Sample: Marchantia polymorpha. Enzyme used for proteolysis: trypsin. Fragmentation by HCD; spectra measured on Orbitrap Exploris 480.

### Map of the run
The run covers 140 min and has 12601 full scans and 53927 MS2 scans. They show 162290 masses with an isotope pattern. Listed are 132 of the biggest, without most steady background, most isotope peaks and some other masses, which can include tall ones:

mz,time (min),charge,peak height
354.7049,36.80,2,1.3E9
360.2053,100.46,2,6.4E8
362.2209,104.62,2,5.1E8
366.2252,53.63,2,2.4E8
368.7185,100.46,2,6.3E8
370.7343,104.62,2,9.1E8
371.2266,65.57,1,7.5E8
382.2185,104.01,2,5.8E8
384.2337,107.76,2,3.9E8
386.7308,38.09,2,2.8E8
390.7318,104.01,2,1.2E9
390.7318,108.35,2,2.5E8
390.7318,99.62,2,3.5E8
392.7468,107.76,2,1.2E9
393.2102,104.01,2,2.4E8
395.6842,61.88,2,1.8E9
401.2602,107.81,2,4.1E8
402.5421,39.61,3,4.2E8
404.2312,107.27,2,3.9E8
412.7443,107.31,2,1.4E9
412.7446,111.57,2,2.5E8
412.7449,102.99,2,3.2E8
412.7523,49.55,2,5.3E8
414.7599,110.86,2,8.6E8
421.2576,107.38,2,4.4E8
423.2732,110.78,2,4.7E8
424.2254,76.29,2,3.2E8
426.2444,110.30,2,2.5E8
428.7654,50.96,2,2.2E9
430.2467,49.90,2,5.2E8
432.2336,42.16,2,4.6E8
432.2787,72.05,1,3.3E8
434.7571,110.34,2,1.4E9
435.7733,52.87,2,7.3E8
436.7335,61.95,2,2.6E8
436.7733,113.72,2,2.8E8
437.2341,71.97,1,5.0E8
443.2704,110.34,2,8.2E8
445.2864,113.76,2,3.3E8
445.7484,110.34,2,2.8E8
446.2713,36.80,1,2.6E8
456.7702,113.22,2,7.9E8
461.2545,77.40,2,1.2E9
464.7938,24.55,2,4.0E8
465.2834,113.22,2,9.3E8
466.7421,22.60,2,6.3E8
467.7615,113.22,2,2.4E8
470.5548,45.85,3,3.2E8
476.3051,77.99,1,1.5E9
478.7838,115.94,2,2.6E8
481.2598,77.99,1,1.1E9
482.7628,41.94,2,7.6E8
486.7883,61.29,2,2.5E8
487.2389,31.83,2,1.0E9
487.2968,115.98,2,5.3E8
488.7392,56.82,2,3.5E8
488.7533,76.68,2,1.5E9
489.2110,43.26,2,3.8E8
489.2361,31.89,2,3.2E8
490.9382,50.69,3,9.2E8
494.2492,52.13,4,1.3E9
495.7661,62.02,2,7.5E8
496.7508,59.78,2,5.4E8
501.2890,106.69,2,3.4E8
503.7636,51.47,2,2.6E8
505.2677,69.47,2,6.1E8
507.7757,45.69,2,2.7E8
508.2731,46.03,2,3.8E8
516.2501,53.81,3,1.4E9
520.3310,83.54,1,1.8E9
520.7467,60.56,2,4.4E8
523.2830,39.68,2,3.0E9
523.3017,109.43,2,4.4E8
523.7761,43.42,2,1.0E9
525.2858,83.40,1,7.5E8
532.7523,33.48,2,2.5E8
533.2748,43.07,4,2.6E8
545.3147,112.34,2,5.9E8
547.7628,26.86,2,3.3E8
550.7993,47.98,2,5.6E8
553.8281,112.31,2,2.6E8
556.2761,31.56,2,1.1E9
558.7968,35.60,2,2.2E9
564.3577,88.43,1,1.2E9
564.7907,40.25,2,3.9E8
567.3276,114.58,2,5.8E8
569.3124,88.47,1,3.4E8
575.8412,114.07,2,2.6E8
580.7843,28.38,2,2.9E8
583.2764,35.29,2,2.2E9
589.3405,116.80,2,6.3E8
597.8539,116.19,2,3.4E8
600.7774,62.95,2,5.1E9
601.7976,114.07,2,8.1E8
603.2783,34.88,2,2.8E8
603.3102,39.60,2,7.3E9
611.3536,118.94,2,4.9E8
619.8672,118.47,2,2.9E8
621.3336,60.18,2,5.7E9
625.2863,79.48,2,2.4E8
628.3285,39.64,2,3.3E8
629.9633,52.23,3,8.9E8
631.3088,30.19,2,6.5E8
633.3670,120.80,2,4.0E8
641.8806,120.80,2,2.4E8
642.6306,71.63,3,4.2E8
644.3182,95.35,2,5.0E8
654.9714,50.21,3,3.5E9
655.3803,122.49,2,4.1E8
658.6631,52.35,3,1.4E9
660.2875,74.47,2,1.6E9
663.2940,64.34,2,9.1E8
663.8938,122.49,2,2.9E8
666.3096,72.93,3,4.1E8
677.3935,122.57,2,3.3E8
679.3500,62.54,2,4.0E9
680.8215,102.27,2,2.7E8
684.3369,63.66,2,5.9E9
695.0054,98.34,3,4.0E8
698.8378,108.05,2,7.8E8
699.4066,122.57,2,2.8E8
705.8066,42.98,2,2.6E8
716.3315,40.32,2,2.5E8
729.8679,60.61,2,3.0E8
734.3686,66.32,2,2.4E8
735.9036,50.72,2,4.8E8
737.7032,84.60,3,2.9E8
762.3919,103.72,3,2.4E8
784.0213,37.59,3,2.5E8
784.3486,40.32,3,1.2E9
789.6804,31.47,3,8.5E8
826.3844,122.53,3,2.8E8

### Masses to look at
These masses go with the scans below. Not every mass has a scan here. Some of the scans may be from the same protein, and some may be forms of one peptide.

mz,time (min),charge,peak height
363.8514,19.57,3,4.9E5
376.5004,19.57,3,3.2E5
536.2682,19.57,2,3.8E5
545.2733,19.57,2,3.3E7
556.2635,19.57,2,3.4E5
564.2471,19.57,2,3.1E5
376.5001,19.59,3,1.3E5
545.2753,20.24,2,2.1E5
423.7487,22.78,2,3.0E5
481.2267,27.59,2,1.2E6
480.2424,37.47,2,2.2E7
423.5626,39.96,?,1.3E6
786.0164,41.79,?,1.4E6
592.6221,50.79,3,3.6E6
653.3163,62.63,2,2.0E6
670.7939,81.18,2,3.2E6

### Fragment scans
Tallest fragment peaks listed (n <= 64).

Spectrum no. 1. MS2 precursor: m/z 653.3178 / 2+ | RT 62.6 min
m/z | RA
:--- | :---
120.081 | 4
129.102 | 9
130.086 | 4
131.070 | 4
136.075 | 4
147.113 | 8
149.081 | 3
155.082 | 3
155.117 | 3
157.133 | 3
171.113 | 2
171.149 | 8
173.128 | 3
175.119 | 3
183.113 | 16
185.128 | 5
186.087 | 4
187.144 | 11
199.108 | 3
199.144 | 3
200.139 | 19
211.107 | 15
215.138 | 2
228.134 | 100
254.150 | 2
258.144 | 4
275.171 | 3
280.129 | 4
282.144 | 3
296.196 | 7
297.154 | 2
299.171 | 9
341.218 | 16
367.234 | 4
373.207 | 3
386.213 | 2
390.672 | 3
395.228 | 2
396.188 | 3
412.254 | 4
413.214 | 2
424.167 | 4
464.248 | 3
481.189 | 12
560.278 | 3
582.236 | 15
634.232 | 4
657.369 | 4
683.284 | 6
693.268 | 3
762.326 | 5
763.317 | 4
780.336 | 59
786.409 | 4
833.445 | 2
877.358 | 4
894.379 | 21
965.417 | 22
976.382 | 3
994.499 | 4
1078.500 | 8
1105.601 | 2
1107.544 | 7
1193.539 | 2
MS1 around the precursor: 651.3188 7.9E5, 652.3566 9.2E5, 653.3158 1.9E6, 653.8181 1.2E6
Identified fragments:
* 147.113 = y1 +K
* 275.171 = y2 +Q
* 424.167 = y3 +C[Methylthio]
* 481.189 = y4 +G
* 582.236 = y5 +T
* 683.284 = y6 +T
* 780.336 = y7 +P
* 390.672 = y7++
* 894.379 = y8 +N
* 965.417 = y9 +A
* 1078.500 = y10 +I
* 228.134 = b2 +LN
* 341.218 = b3 +I
* 412.254 = b4 +A
* 129.102 = y1-H2O
* 130.086 = y1-NH3
* 258.144 = y2-NH3
* 762.326 = y7-H2O
* 763.317 = y7-NH3
* 877.358 = y8-NH3
* 211.107 = b2-NH3
* 395.228 = b4-NH3
* 200.139 = a2
* 157.133 = internal IA-CO
* 171.113 = internal PT-CO
* 185.128 = internal IA
* 186.087 = internal AN
* 199.108 = internal PT
* 299.171 = internal NIA
* 413.214 = internal NIAN
* 634.232 = internal PTTGC[Methylthio]Q
Possible identities:
#1 LNIANPTTGC[Methylthio]QK: 99%
Source protein: a variant or close relative of 40S ribosomal protein S6 (AXG93_4316s1390, A0A176VUQ7)

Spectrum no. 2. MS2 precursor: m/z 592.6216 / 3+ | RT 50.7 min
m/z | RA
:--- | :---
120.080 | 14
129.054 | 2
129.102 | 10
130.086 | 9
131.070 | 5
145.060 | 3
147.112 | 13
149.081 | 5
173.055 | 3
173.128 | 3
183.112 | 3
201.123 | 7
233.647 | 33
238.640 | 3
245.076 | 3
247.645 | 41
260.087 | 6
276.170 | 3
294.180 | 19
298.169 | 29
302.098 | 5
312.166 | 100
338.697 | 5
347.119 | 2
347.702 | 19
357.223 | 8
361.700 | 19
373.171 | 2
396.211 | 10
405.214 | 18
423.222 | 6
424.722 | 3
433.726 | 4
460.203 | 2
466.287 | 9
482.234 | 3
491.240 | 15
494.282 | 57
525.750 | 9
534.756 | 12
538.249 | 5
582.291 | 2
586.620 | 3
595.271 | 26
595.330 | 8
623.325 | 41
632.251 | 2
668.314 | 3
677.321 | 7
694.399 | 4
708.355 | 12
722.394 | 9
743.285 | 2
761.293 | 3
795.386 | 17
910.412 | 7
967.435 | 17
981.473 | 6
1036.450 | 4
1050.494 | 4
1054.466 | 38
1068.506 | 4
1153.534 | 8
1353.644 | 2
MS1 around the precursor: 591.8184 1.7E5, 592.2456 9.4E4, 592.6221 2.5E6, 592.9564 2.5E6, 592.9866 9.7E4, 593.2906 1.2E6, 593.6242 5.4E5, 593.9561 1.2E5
Identified fragments:
* 147.112 = y1 +K
* 294.180 = y2 +F
* 423.222 = y3 +E
* 538.249 = y4 +D
* 595.271 = y5 +G
* 708.355 = y6 +L
* 795.386 = y7 +S
* 910.412 = y8 +D
* 967.435 = y9 +G
* 1054.466 = y10 +S
* 1153.534 = y11 +V
* 357.223 = b3 +RLS
* 494.282 = b4 +H
* 247.645 = b4++
* 623.325 = b5 +E
* 312.166 = b5++
* 722.394 = b6 +V
* 361.700 = b6++
* 405.214 = b7++ +S
* 433.726 = b8++ +G
* 981.473 = b9 +D
* 491.240 = b9++
* 1068.506 = b10 +S
* 534.756 = b10++
* 1353.644 = b13 +LGD
* 677.321 = b13++
* 129.102 = y1-H2O
* 130.086 = y1-NH3
* 276.170 = y2-H2O
* 1036.450 = y10-H2O
* 238.640 = b4-H2O++
* 396.211 = b7-H2O++
* 424.722 = b8-H2O++
* 482.234 = b9-H2O++
* 1050.494 = b10-H2O
* 525.750 = b10-H2O++
* 582.291 = b11-H2O++
* 668.314 = b13-H2O++
* 466.287 = a4
* 595.330 = a5
* 694.399 = a6
* 586.620 = p-H2O+++
* 145.060 = internal SG
* 173.055 = internal GD
* 173.128 = internal LS-CO
* 183.112 = internal LS-H2O
* 201.123 = internal LS
* 245.076 = internal DE
* 260.087 = internal SGD
* 302.098 = internal GDE
* 347.119 = internal SGDS
* 373.171 = internal EVSG
* 120.080 = immonium F
Possible identities:
#1 RLSHEVSGDSLGDEFK: 99%
Source protein: 40S ribosomal protein S6 (AXG93_4316s1390, A0A176VUQ7)

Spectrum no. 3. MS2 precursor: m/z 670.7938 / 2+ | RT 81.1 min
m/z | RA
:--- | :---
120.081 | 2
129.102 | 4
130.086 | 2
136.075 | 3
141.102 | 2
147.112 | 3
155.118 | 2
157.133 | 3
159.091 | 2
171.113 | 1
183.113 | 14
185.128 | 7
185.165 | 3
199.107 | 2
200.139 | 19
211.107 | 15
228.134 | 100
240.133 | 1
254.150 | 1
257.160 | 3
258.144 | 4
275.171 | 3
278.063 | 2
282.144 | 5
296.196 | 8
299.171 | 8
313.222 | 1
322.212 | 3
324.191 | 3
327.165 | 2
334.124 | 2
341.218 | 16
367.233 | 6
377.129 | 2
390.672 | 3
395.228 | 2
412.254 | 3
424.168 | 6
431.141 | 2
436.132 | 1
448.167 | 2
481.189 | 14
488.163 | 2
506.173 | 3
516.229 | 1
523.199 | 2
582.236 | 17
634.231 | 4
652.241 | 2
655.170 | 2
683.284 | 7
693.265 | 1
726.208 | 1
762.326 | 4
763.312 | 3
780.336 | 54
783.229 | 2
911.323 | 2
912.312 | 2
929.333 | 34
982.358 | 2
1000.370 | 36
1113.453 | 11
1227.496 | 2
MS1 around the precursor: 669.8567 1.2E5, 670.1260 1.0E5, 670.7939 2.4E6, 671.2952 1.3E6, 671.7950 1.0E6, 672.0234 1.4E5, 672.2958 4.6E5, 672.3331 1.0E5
Identified fragments:
* 147.112 = y1 +K
* 275.171 = y2 +Q
* 424.168 = y3 +C[Methylthio]
* 481.189 = y4 +G
* 582.236 = y5 +T
* 683.284 = y6 +T
* 780.336 = y7 +P
* 390.672 = y7++
* 929.333 = y8 +C[Methylthio]
* 1000.370 = y9 +A
* 1113.453 = y10 +I
* 1227.496 = y11 +N
* 228.134 = b2 +LN
* 341.218 = b3 +I
* 412.254 = b4 +A
* 129.102 = y1-H2O
* 130.086 = y1-NH3
* 257.160 = y2-H2O
* 258.144 = y2-NH3
* 762.326 = y7-H2O
* 763.312 = y7-NH3
* 911.323 = y8-H2O
* 912.312 = y8-NH3
* 982.358 = y9-H2O
* 211.107 = b2-NH3
* 324.191 = b3-NH3
* 395.228 = b4-NH3
* 200.139 = a2
* 313.222 = a3
* 157.133 = internal IA-CO
* 171.113 = internal PT-CO
* 185.128 = internal IA
* 199.107 = internal PT
* 278.063 = internal C[Methylthio]Q
* 299.171 = internal NIA
* 334.124 = internal IAC[Methylthio]
* 436.132 = internal TGC[Methylthio]Q
* 448.167 = internal NIAC[Methylthio]
* 506.173 = internal PTTGC[Methylthio]
* 634.231 = internal PTTGC[Methylthio]Q
Possible identities:
#1 LNIAC[Methylthio]PTTGC[Methylthio]QK: 99%
Source protein: 40S ribosomal protein S6 (AXG93_4316s1390, A0A176VUQ7)

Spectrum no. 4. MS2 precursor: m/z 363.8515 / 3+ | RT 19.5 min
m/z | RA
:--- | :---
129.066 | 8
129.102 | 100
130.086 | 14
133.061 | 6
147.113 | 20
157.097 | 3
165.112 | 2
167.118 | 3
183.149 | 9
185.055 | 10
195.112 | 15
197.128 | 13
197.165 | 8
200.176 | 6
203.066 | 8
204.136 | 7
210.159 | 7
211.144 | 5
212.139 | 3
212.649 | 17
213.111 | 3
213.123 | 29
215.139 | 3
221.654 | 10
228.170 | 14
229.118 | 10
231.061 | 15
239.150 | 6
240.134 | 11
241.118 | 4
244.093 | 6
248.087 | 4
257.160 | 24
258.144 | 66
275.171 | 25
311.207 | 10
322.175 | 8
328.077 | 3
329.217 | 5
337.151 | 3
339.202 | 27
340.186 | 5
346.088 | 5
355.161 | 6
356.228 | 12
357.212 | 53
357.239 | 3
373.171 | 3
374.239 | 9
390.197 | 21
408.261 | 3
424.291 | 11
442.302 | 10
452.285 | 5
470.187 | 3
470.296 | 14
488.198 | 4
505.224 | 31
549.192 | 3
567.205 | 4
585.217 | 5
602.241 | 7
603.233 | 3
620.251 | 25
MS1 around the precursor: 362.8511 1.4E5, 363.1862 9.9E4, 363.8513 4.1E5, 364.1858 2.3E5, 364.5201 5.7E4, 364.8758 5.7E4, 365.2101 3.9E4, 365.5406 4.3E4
Identified fragments:
* 147.113 = y1 +K
* 275.171 = y2 +Q
* 390.197 = y3 +D
* 505.224 = y4 +D
* 620.251 = y5 +D
* 228.170 = b2 +KV
* 357.212 = b3 +E
* 470.296 = b4 +I
* 129.102 = y1-H2O
* 130.086 = y1-NH3
* 257.160 = y2-H2O
* 258.144 = y2-NH3
* 373.171 = y3-NH3
* 488.198 = y4-NH3
* 602.241 = y5-H2O
* 210.159 = b2-H2O
* 211.144 = b2-NH3
* 339.202 = b3-H2O
* 340.186 = b3-NH3
* 452.285 = b4-H2O
* 200.176 = a2
* 329.217 = a3
* 442.302 = a4
* 203.066 = internal DD-CO
* 229.118 = internal VE
* 231.061 = internal DD
* 244.093 = internal DQ
* 346.088 = internal DDD
Possible identities:
#1 KVEIDDDQK: 99%
Source protein: 40S ribosomal protein S6 (AXG93_4316s1390, A0A176VUQ7)

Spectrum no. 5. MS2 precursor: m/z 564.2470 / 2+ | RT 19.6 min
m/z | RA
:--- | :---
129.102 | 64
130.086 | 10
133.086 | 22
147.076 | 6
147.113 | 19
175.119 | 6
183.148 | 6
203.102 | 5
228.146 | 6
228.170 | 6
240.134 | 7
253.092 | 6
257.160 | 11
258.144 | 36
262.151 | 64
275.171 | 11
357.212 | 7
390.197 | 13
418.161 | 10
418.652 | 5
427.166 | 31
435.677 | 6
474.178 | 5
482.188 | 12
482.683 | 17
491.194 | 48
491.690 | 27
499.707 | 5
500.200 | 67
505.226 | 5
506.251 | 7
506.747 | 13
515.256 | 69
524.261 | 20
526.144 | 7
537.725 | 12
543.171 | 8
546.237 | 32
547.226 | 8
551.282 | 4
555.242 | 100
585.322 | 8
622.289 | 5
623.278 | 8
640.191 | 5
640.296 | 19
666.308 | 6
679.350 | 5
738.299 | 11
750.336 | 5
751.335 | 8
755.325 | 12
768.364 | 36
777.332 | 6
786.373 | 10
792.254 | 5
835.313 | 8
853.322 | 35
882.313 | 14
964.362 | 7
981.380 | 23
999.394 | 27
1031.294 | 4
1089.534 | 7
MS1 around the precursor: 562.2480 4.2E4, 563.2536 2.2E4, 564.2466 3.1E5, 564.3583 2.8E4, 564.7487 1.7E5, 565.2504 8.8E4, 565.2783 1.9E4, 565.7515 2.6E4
Against scan 4, the neutral mass is about 37.95 Da heavier. The peaks in common include that scan's b2, b3, y1, y2 and y3. Shifted by that mass: that scan's y4 to 543.171.
Identified fragments:
* 147.113 = y1 +K
* 275.171 = y2 +Q
* 390.197 = y3 +D
* 543.171 = y4 +D[Cation:Ca]
* 999.394 = y8
* 500.200 = y8++
* 228.170 = b2 +KV
* 357.212 = b3 +E
* 585.322 = b5 +ID
* 738.299 = b6 +D[Cation:Ca]
* 853.322 = b7 +D
* 427.166 = b7++
* 981.380 = b8 +Q
* 491.194 = b8++
* 129.102 = y1-H2O
* 130.086 = y1-NH3
* 257.160 = y2-H2O
* 258.144 = y2-NH3
* 526.144 = y4-NH3
* 640.191 = y5-H2O
* 882.313 = y7-H2O
* 491.690 = y8-NH3++
* 835.313 = b7-H2O
* 418.161 = b7-H2O++
* 418.652 = b7-NH3++
* 964.362 = b8-NH3
* 482.188 = b8-H2O++
* 482.683 = b8-NH3++
* 555.242 = p-H2O++
Possible identities:
#1 KVEIDDDQK with a calcium ion in place of two protons (+37.947 Da); the site is not settled: 90%
Source protein: 40S ribosomal protein S6 (AXG93_4316s1390, A0A176VUQ7)

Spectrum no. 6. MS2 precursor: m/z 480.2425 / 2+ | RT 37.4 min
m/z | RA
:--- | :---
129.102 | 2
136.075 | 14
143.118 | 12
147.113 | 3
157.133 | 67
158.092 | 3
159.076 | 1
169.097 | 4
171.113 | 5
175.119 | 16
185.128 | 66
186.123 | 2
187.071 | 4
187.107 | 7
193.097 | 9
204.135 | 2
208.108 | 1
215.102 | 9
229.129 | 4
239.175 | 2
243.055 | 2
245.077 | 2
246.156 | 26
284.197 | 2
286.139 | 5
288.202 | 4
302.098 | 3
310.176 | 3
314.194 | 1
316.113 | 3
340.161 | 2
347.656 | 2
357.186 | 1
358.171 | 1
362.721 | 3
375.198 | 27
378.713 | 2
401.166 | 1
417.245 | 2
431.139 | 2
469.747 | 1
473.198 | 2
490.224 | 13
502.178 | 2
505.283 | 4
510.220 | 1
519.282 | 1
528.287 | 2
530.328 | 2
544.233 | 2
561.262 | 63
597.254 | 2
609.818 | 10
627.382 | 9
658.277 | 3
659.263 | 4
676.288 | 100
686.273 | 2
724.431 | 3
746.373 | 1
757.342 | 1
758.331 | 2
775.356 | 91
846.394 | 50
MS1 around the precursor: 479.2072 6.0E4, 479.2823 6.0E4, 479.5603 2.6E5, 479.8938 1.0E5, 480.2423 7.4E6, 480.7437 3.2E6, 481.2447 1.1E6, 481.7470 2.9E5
Identified fragments:
* 175.119 = y1 +R
* 246.156 = y2 +A
* 375.198 = y3 +E
* 490.224 = y4 +D
* 561.262 = y5 +A
* 676.288 = y6 +D
* 775.356 = y7 +V
* 846.394 = y8 +A
* 185.128 = b2 +LA
* 284.197 = b3 +V
* 158.092 = y1-NH3
* 229.129 = y2-NH3
* 357.186 = y3-H2O
* 358.171 = y3-NH3
* 473.198 = y4-NH3
* 544.233 = y5-NH3
* 658.277 = y6-H2O
* 659.263 = y6-NH3
* 757.342 = y7-H2O
* 758.331 = y7-NH3
* 157.133 = a2
* 143.118 = internal AV-CO
* 159.076 = internal DA-CO
* 171.113 = internal AV
* 187.071 = internal DA
* 187.107 = internal VD-CO
* 215.102 = internal VD
* 245.077 = internal DE
* 286.139 = internal AVD
* 302.098 = internal DAD
* 316.113 = internal ADE
* 401.166 = internal VDAD
* 431.139 = internal DADE
Possible identities:
#1 LAVDADEAR: 99%
Source protein: Importin subunit alpha (AXG93_154s1720, A0A176VIB3)

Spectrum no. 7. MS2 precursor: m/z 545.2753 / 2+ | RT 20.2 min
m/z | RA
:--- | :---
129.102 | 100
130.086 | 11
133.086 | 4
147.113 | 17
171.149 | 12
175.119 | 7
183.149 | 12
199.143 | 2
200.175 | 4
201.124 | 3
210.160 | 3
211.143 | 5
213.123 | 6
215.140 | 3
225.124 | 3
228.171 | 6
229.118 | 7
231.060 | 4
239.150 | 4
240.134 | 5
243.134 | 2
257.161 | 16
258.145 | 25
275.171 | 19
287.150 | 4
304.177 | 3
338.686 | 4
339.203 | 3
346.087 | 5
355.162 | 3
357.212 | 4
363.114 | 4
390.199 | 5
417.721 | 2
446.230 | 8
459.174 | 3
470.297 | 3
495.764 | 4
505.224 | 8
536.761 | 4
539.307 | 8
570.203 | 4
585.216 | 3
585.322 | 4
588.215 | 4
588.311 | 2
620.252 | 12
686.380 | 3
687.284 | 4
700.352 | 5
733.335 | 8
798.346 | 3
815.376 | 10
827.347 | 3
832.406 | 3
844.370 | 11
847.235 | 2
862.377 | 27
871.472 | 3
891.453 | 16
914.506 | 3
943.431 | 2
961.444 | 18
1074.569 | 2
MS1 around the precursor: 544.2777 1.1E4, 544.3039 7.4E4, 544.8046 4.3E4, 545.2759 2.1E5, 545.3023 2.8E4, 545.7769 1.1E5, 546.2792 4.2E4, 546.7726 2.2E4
Same neutral mass as scan 4, in a different charge state. Recurring here: that scan's b2, b3, b4, y1, y2, y3, y4 and y5.
Identified fragments:
* 147.113 = y1 +K
* 275.171 = y2 +Q
* 390.199 = y3 +D
* 505.224 = y4 +D
* 620.252 = y5 +D
* 733.335 = y6 +I
* 862.377 = y7 +E
* 961.444 = y8 +V
* 228.171 = b2 +KV
* 357.212 = b3 +E
* 470.297 = b4 +I
* 585.322 = b5 +D
* 700.352 = b6 +D
* 815.376 = b7 +D
* 943.431 = b8 +Q
* 129.102 = y1-H2O
* 130.086 = y1-NH3
* 257.161 = y2-H2O
* 258.145 = y2-NH3
* 844.370 = y7-H2O
* 210.160 = b2-H2O
* 211.143 = b2-NH3
* 339.203 = b3-H2O
* 798.346 = b7-NH3
* 200.175 = a2
* 536.761 = p-NH3++
* 201.124 = internal VE-CO
* 215.140 = internal EI-CO
* 225.124 = internal EI-H2O
* 229.118 = internal VE
* 231.060 = internal DD
* 243.134 = internal EI
* 346.087 = internal DDD
* 459.174 = internal IDDD
Possible identities:
#1 KVEIDDDQK: 99%
Source protein: 40S ribosomal protein S6 (AXG93_4316s1390, A0A176VUQ7)

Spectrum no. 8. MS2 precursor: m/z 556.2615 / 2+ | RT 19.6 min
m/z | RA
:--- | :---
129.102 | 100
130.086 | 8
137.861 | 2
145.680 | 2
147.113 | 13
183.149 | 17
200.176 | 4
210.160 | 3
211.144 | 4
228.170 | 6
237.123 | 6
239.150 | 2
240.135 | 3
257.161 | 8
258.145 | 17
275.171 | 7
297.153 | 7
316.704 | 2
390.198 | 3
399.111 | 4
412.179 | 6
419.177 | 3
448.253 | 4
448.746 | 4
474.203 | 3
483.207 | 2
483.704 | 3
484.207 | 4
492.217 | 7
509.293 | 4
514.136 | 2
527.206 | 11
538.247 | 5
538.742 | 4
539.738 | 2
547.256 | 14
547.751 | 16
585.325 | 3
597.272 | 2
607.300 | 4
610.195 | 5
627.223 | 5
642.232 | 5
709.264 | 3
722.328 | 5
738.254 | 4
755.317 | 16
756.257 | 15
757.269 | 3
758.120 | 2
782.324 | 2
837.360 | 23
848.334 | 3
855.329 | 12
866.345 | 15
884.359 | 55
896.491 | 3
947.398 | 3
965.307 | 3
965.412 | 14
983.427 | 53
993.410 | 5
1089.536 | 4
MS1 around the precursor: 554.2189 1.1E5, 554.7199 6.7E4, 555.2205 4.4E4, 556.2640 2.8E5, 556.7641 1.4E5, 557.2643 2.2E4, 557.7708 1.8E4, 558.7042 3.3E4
Compared with scan 7, the neutral mass is about 21.97 Da heavier. The peaks in common include that scan's b2, b5, y1, y2 and y3. Moved by the same mass: scan 7's b6 to 722.328, b7 to 837.360, b8 to 965.412, y4 to 527.206, y5 to 642.232.
Identified fragments:
* 147.113 = y1 +K
* 275.171 = y2 +Q
* 390.198 = y3 +D
* 527.206 = y4 +D[Cation:Na]
* 642.232 = y5 +D
* 755.317 = y6 +I
* 884.359 = y7 +E
* 983.427 = y8 +V
* 492.217 = y8++
* 228.170 = b2 +KV
* 585.325 = b5 +EID
* 722.328 = b6 +D[Cation:Na]
* 837.360 = b7 +D
* 965.412 = b8 +Q
* 483.207 = b8++
* 129.102 = y1-H2O
* 130.086 = y1-NH3
* 257.161 = y2-H2O
* 258.145 = y2-NH3
* 866.345 = y7-H2O
* 483.704 = y8-NH3++
* 210.160 = b2-H2O
* 211.144 = b2-NH3
* 947.398 = b8-H2O
* 474.203 = b8-H2O++
* 200.176 = a2
* 547.256 = p-H2O++
* 547.751 = p-NH3++
Possible identities:
#1 KVEIDDDQK plus a sodium ion in place of a proton (+21.982 Da), site not determined: 90%
Source protein: 40S ribosomal protein S6 (AXG93_4316s1390, A0A176VUQ7)

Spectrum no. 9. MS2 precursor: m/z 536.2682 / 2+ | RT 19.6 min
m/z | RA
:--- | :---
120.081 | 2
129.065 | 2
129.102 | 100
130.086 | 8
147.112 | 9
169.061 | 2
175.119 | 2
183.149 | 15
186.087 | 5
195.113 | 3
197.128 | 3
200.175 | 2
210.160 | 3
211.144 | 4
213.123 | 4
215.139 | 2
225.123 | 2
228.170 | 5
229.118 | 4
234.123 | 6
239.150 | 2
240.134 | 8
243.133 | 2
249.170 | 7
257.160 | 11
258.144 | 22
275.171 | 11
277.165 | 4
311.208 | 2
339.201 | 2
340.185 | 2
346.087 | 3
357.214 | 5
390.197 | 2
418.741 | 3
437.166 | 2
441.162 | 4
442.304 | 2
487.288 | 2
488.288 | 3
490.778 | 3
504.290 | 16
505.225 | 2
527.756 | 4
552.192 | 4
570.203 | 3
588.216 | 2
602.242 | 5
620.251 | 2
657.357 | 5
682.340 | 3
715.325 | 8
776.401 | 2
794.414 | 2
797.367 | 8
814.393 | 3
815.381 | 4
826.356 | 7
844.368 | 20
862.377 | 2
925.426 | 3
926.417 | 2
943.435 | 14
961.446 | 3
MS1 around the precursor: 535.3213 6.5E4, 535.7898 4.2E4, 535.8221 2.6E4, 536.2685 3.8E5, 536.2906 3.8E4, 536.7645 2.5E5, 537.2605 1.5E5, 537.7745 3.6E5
Relative to scan 4, the neutral mass is about 18.01 Da lighter. The peaks in common include that scan's b2, b3, y1, y2, y3 and y4. Moved by the same mass: that scan's y5 to 602.242.
Identified fragments:
* 147.112 = y1 +K
* 275.171 = y2 +Q
* 390.197 = y3 +D
* 505.225 = y4 +D
* 602.242 = y5 +D[Dehydrated]
* 715.325 = y6 +I
* 844.368 = y7 +E
* 943.435 = y8 +V
* 228.170 = b2 +KV
* 357.214 = b3 +E
* 682.340 = b6 +ID[Dehydrated]D
* 797.367 = b7 +D
* 925.426 = b8 +Q
* 129.102 = y1-H2O
* 130.086 = y1-NH3
* 257.160 = y2-H2O
* 258.144 = y2-NH3
* 826.356 = y7-H2O
* 926.417 = y8-NH3
* 210.160 = b2-H2O
* 211.144 = b2-NH3
* 339.201 = b3-H2O
* 340.185 = b3-NH3
* 200.175 = a2
* 527.756 = p-NH3++
* 441.162 = internal ID[Dehydrated]DD
Possible identities:
#1 KVEID[Dehydrated]DDQK: 80%
Source protein: 40S ribosomal protein S6 (AXG93_4316s1390, A0A176VUQ7), if the peptide is right

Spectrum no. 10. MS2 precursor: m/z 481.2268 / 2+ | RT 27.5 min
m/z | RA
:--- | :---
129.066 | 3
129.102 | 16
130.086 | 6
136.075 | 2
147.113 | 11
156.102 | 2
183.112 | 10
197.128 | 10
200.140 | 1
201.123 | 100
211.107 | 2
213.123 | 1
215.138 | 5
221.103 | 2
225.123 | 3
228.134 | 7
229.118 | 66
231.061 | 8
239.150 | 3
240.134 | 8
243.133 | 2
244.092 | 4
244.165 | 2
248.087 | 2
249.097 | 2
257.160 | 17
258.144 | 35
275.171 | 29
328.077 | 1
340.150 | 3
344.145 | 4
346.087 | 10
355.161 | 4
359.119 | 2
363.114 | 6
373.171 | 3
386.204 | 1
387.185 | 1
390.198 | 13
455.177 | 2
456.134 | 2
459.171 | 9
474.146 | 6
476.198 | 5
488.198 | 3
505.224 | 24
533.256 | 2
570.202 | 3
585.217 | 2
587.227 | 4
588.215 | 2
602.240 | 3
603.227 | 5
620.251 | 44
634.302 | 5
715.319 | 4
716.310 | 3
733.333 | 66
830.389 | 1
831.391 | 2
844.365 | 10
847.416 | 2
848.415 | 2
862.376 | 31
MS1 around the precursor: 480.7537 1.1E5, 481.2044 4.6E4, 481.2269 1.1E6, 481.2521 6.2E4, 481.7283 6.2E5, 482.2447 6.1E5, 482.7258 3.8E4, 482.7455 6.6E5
Relative to scan 4, this peptide measures about 128.09 Da lighter. The peaks in common include scan 4's y1, y2, y3, y4 and y5. Shifted by that mass: that scan's b3 to 229.118 (b2 here).
Identified fragments:
* 147.113 = y1 +K
* 275.171 = y2 +Q
* 390.198 = y3 +D
* 505.224 = y4 +D
* 620.251 = y5 +D
* 733.333 = y6 +I
* 862.376 = y7 +E
* 229.118 = b2 +VE
* 129.102 = y1-H2O
* 130.086 = y1-NH3
* 257.160 = y2-H2O
* 258.144 = y2-NH3
* 373.171 = y3-NH3
* 488.198 = y4-NH3
* 602.240 = y5-H2O
* 603.227 = y5-NH3
* 715.319 = y6-H2O
* 716.310 = y6-NH3
* 844.365 = y7-H2O
* 211.107 = b2-H2O
* 201.123 = a2
* 215.138 = internal EI-CO
* 225.123 = internal EI-H2O
* 231.061 = internal DD
* 243.133 = internal EI
* 244.092 = internal DQ
* 344.145 = internal IDD
* 346.087 = internal DDD
* 359.119 = internal DDQ
* 459.171 = internal IDDD
* 474.146 = internal DDDQ
Possible identities:
#1 VEIDDDQK: 99%
Source protein: 40S ribosomal protein S6 (AXG93_4316s1390, A0A176VUQ7)

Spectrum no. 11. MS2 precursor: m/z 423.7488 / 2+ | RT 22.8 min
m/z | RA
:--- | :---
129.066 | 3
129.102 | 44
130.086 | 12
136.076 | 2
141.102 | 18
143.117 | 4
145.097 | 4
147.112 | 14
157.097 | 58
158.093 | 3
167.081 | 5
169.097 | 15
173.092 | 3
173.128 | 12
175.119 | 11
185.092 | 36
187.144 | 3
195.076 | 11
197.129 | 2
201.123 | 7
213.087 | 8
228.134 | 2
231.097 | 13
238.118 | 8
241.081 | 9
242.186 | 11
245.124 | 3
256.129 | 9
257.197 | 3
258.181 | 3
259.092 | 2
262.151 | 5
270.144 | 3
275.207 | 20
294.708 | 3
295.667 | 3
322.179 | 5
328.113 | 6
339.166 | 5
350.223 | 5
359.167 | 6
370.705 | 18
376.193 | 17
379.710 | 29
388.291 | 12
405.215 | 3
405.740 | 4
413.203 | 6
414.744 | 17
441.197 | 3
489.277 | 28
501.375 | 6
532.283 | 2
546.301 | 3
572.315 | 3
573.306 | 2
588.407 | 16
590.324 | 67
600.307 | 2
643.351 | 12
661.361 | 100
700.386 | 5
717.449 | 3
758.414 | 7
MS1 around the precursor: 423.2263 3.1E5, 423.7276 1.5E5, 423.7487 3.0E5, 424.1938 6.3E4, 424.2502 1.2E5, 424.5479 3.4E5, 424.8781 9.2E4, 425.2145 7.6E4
Identified fragments:
* 147.112 = y1 +K
* 275.207 = y2 +K
* 388.291 = y3 +L
* 501.375 = y4 +L
* 588.407 = y5 +S
* 294.708 = y5++
* 717.449 = y6 +E
* 259.092 = b2 +EE
* 700.386 = b6
* 129.102 = y1-H2O
* 130.086 = y1-NH3
* 257.197 = y2-H2O
* 258.181 = y2-NH3
* 350.223 = y6-H2O++
* 241.081 = b2-H2O
* 328.113 = b3-H2O
* 441.197 = b4-H2O
* 231.097 = a2
* 414.744 = p-H2O++
Possible identities:
#1 EESLLKK: 99%
Source protein: Importin subunit alpha (AXG93_154s1720, A0A176VIB3)

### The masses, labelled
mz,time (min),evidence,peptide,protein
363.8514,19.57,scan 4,KVEIDDDQK,40S ribosomal protein S6 (A0A176VUQ7)
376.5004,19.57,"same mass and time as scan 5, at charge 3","KVEIDDDQK, carrying a calcium ion in place of two protons (+37.947 Da) at an undetermined site",40S ribosomal protein S6 (A0A176VUQ7)
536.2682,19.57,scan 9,KVEID[Dehydrated]DDQK (uncertain),"40S ribosomal protein S6 (A0A176VUQ7), if the peptide is right"
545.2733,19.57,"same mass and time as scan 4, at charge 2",KVEIDDDQK,40S ribosomal protein S6 (A0A176VUQ7)
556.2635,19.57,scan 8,"KVEIDDDQK and a sodium ion in place of a proton (+21.982 Da), position not fixed by the fragments",40S ribosomal protein S6 (A0A176VUQ7)
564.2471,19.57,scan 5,"KVEIDDDQK, carrying a calcium ion in place of two protons (+37.947 Da) at an undetermined site",40S ribosomal protein S6 (A0A176VUQ7)
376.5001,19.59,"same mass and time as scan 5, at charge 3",KVEIDDDQK + a calcium ion in place of two protons (+37.947 Da) (site open),40S ribosomal protein S6 (A0A176VUQ7)
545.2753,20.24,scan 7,KVEIDDDQK,40S ribosomal protein S6 (A0A176VUQ7)
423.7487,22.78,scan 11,EESLLKK,Importin subunit alpha (A0A176VIB3)
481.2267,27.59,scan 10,VEIDDDQK,40S ribosomal protein S6 (A0A176VUQ7)
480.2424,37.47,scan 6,LAVDADEAR,Importin subunit alpha (A0A176VIB3)
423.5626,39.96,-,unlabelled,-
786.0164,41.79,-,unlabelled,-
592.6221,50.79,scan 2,RLSHEVSGDSLGDEFK,40S ribosomal protein S6 (A0A176VUQ7)
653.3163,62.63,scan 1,LNIANPTTGC[Methylthio]QK,a variant or close relative of 40S ribosomal protein S6 (A0A176VUQ7)
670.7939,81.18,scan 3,LNIAC[Methylthio]PTTGC[Methylthio]QK,40S ribosomal protein S6 (A0A176VUQ7)

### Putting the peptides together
- Scans 1, 2, 3, 4, 5, 7, 8 and 10: 5 peptides of 40S ribosomal protein S6 (AXG93_4316s1390, A0A176VUQ7) or of its close relatives. Scan 9 may belong here too.
- Scans 6 and 11: 2 peptides of Importin subunit alpha (AXG93_154s1720, A0A176VIB3). These scans cover residues 18-26 and 42-48 of its 531 residues.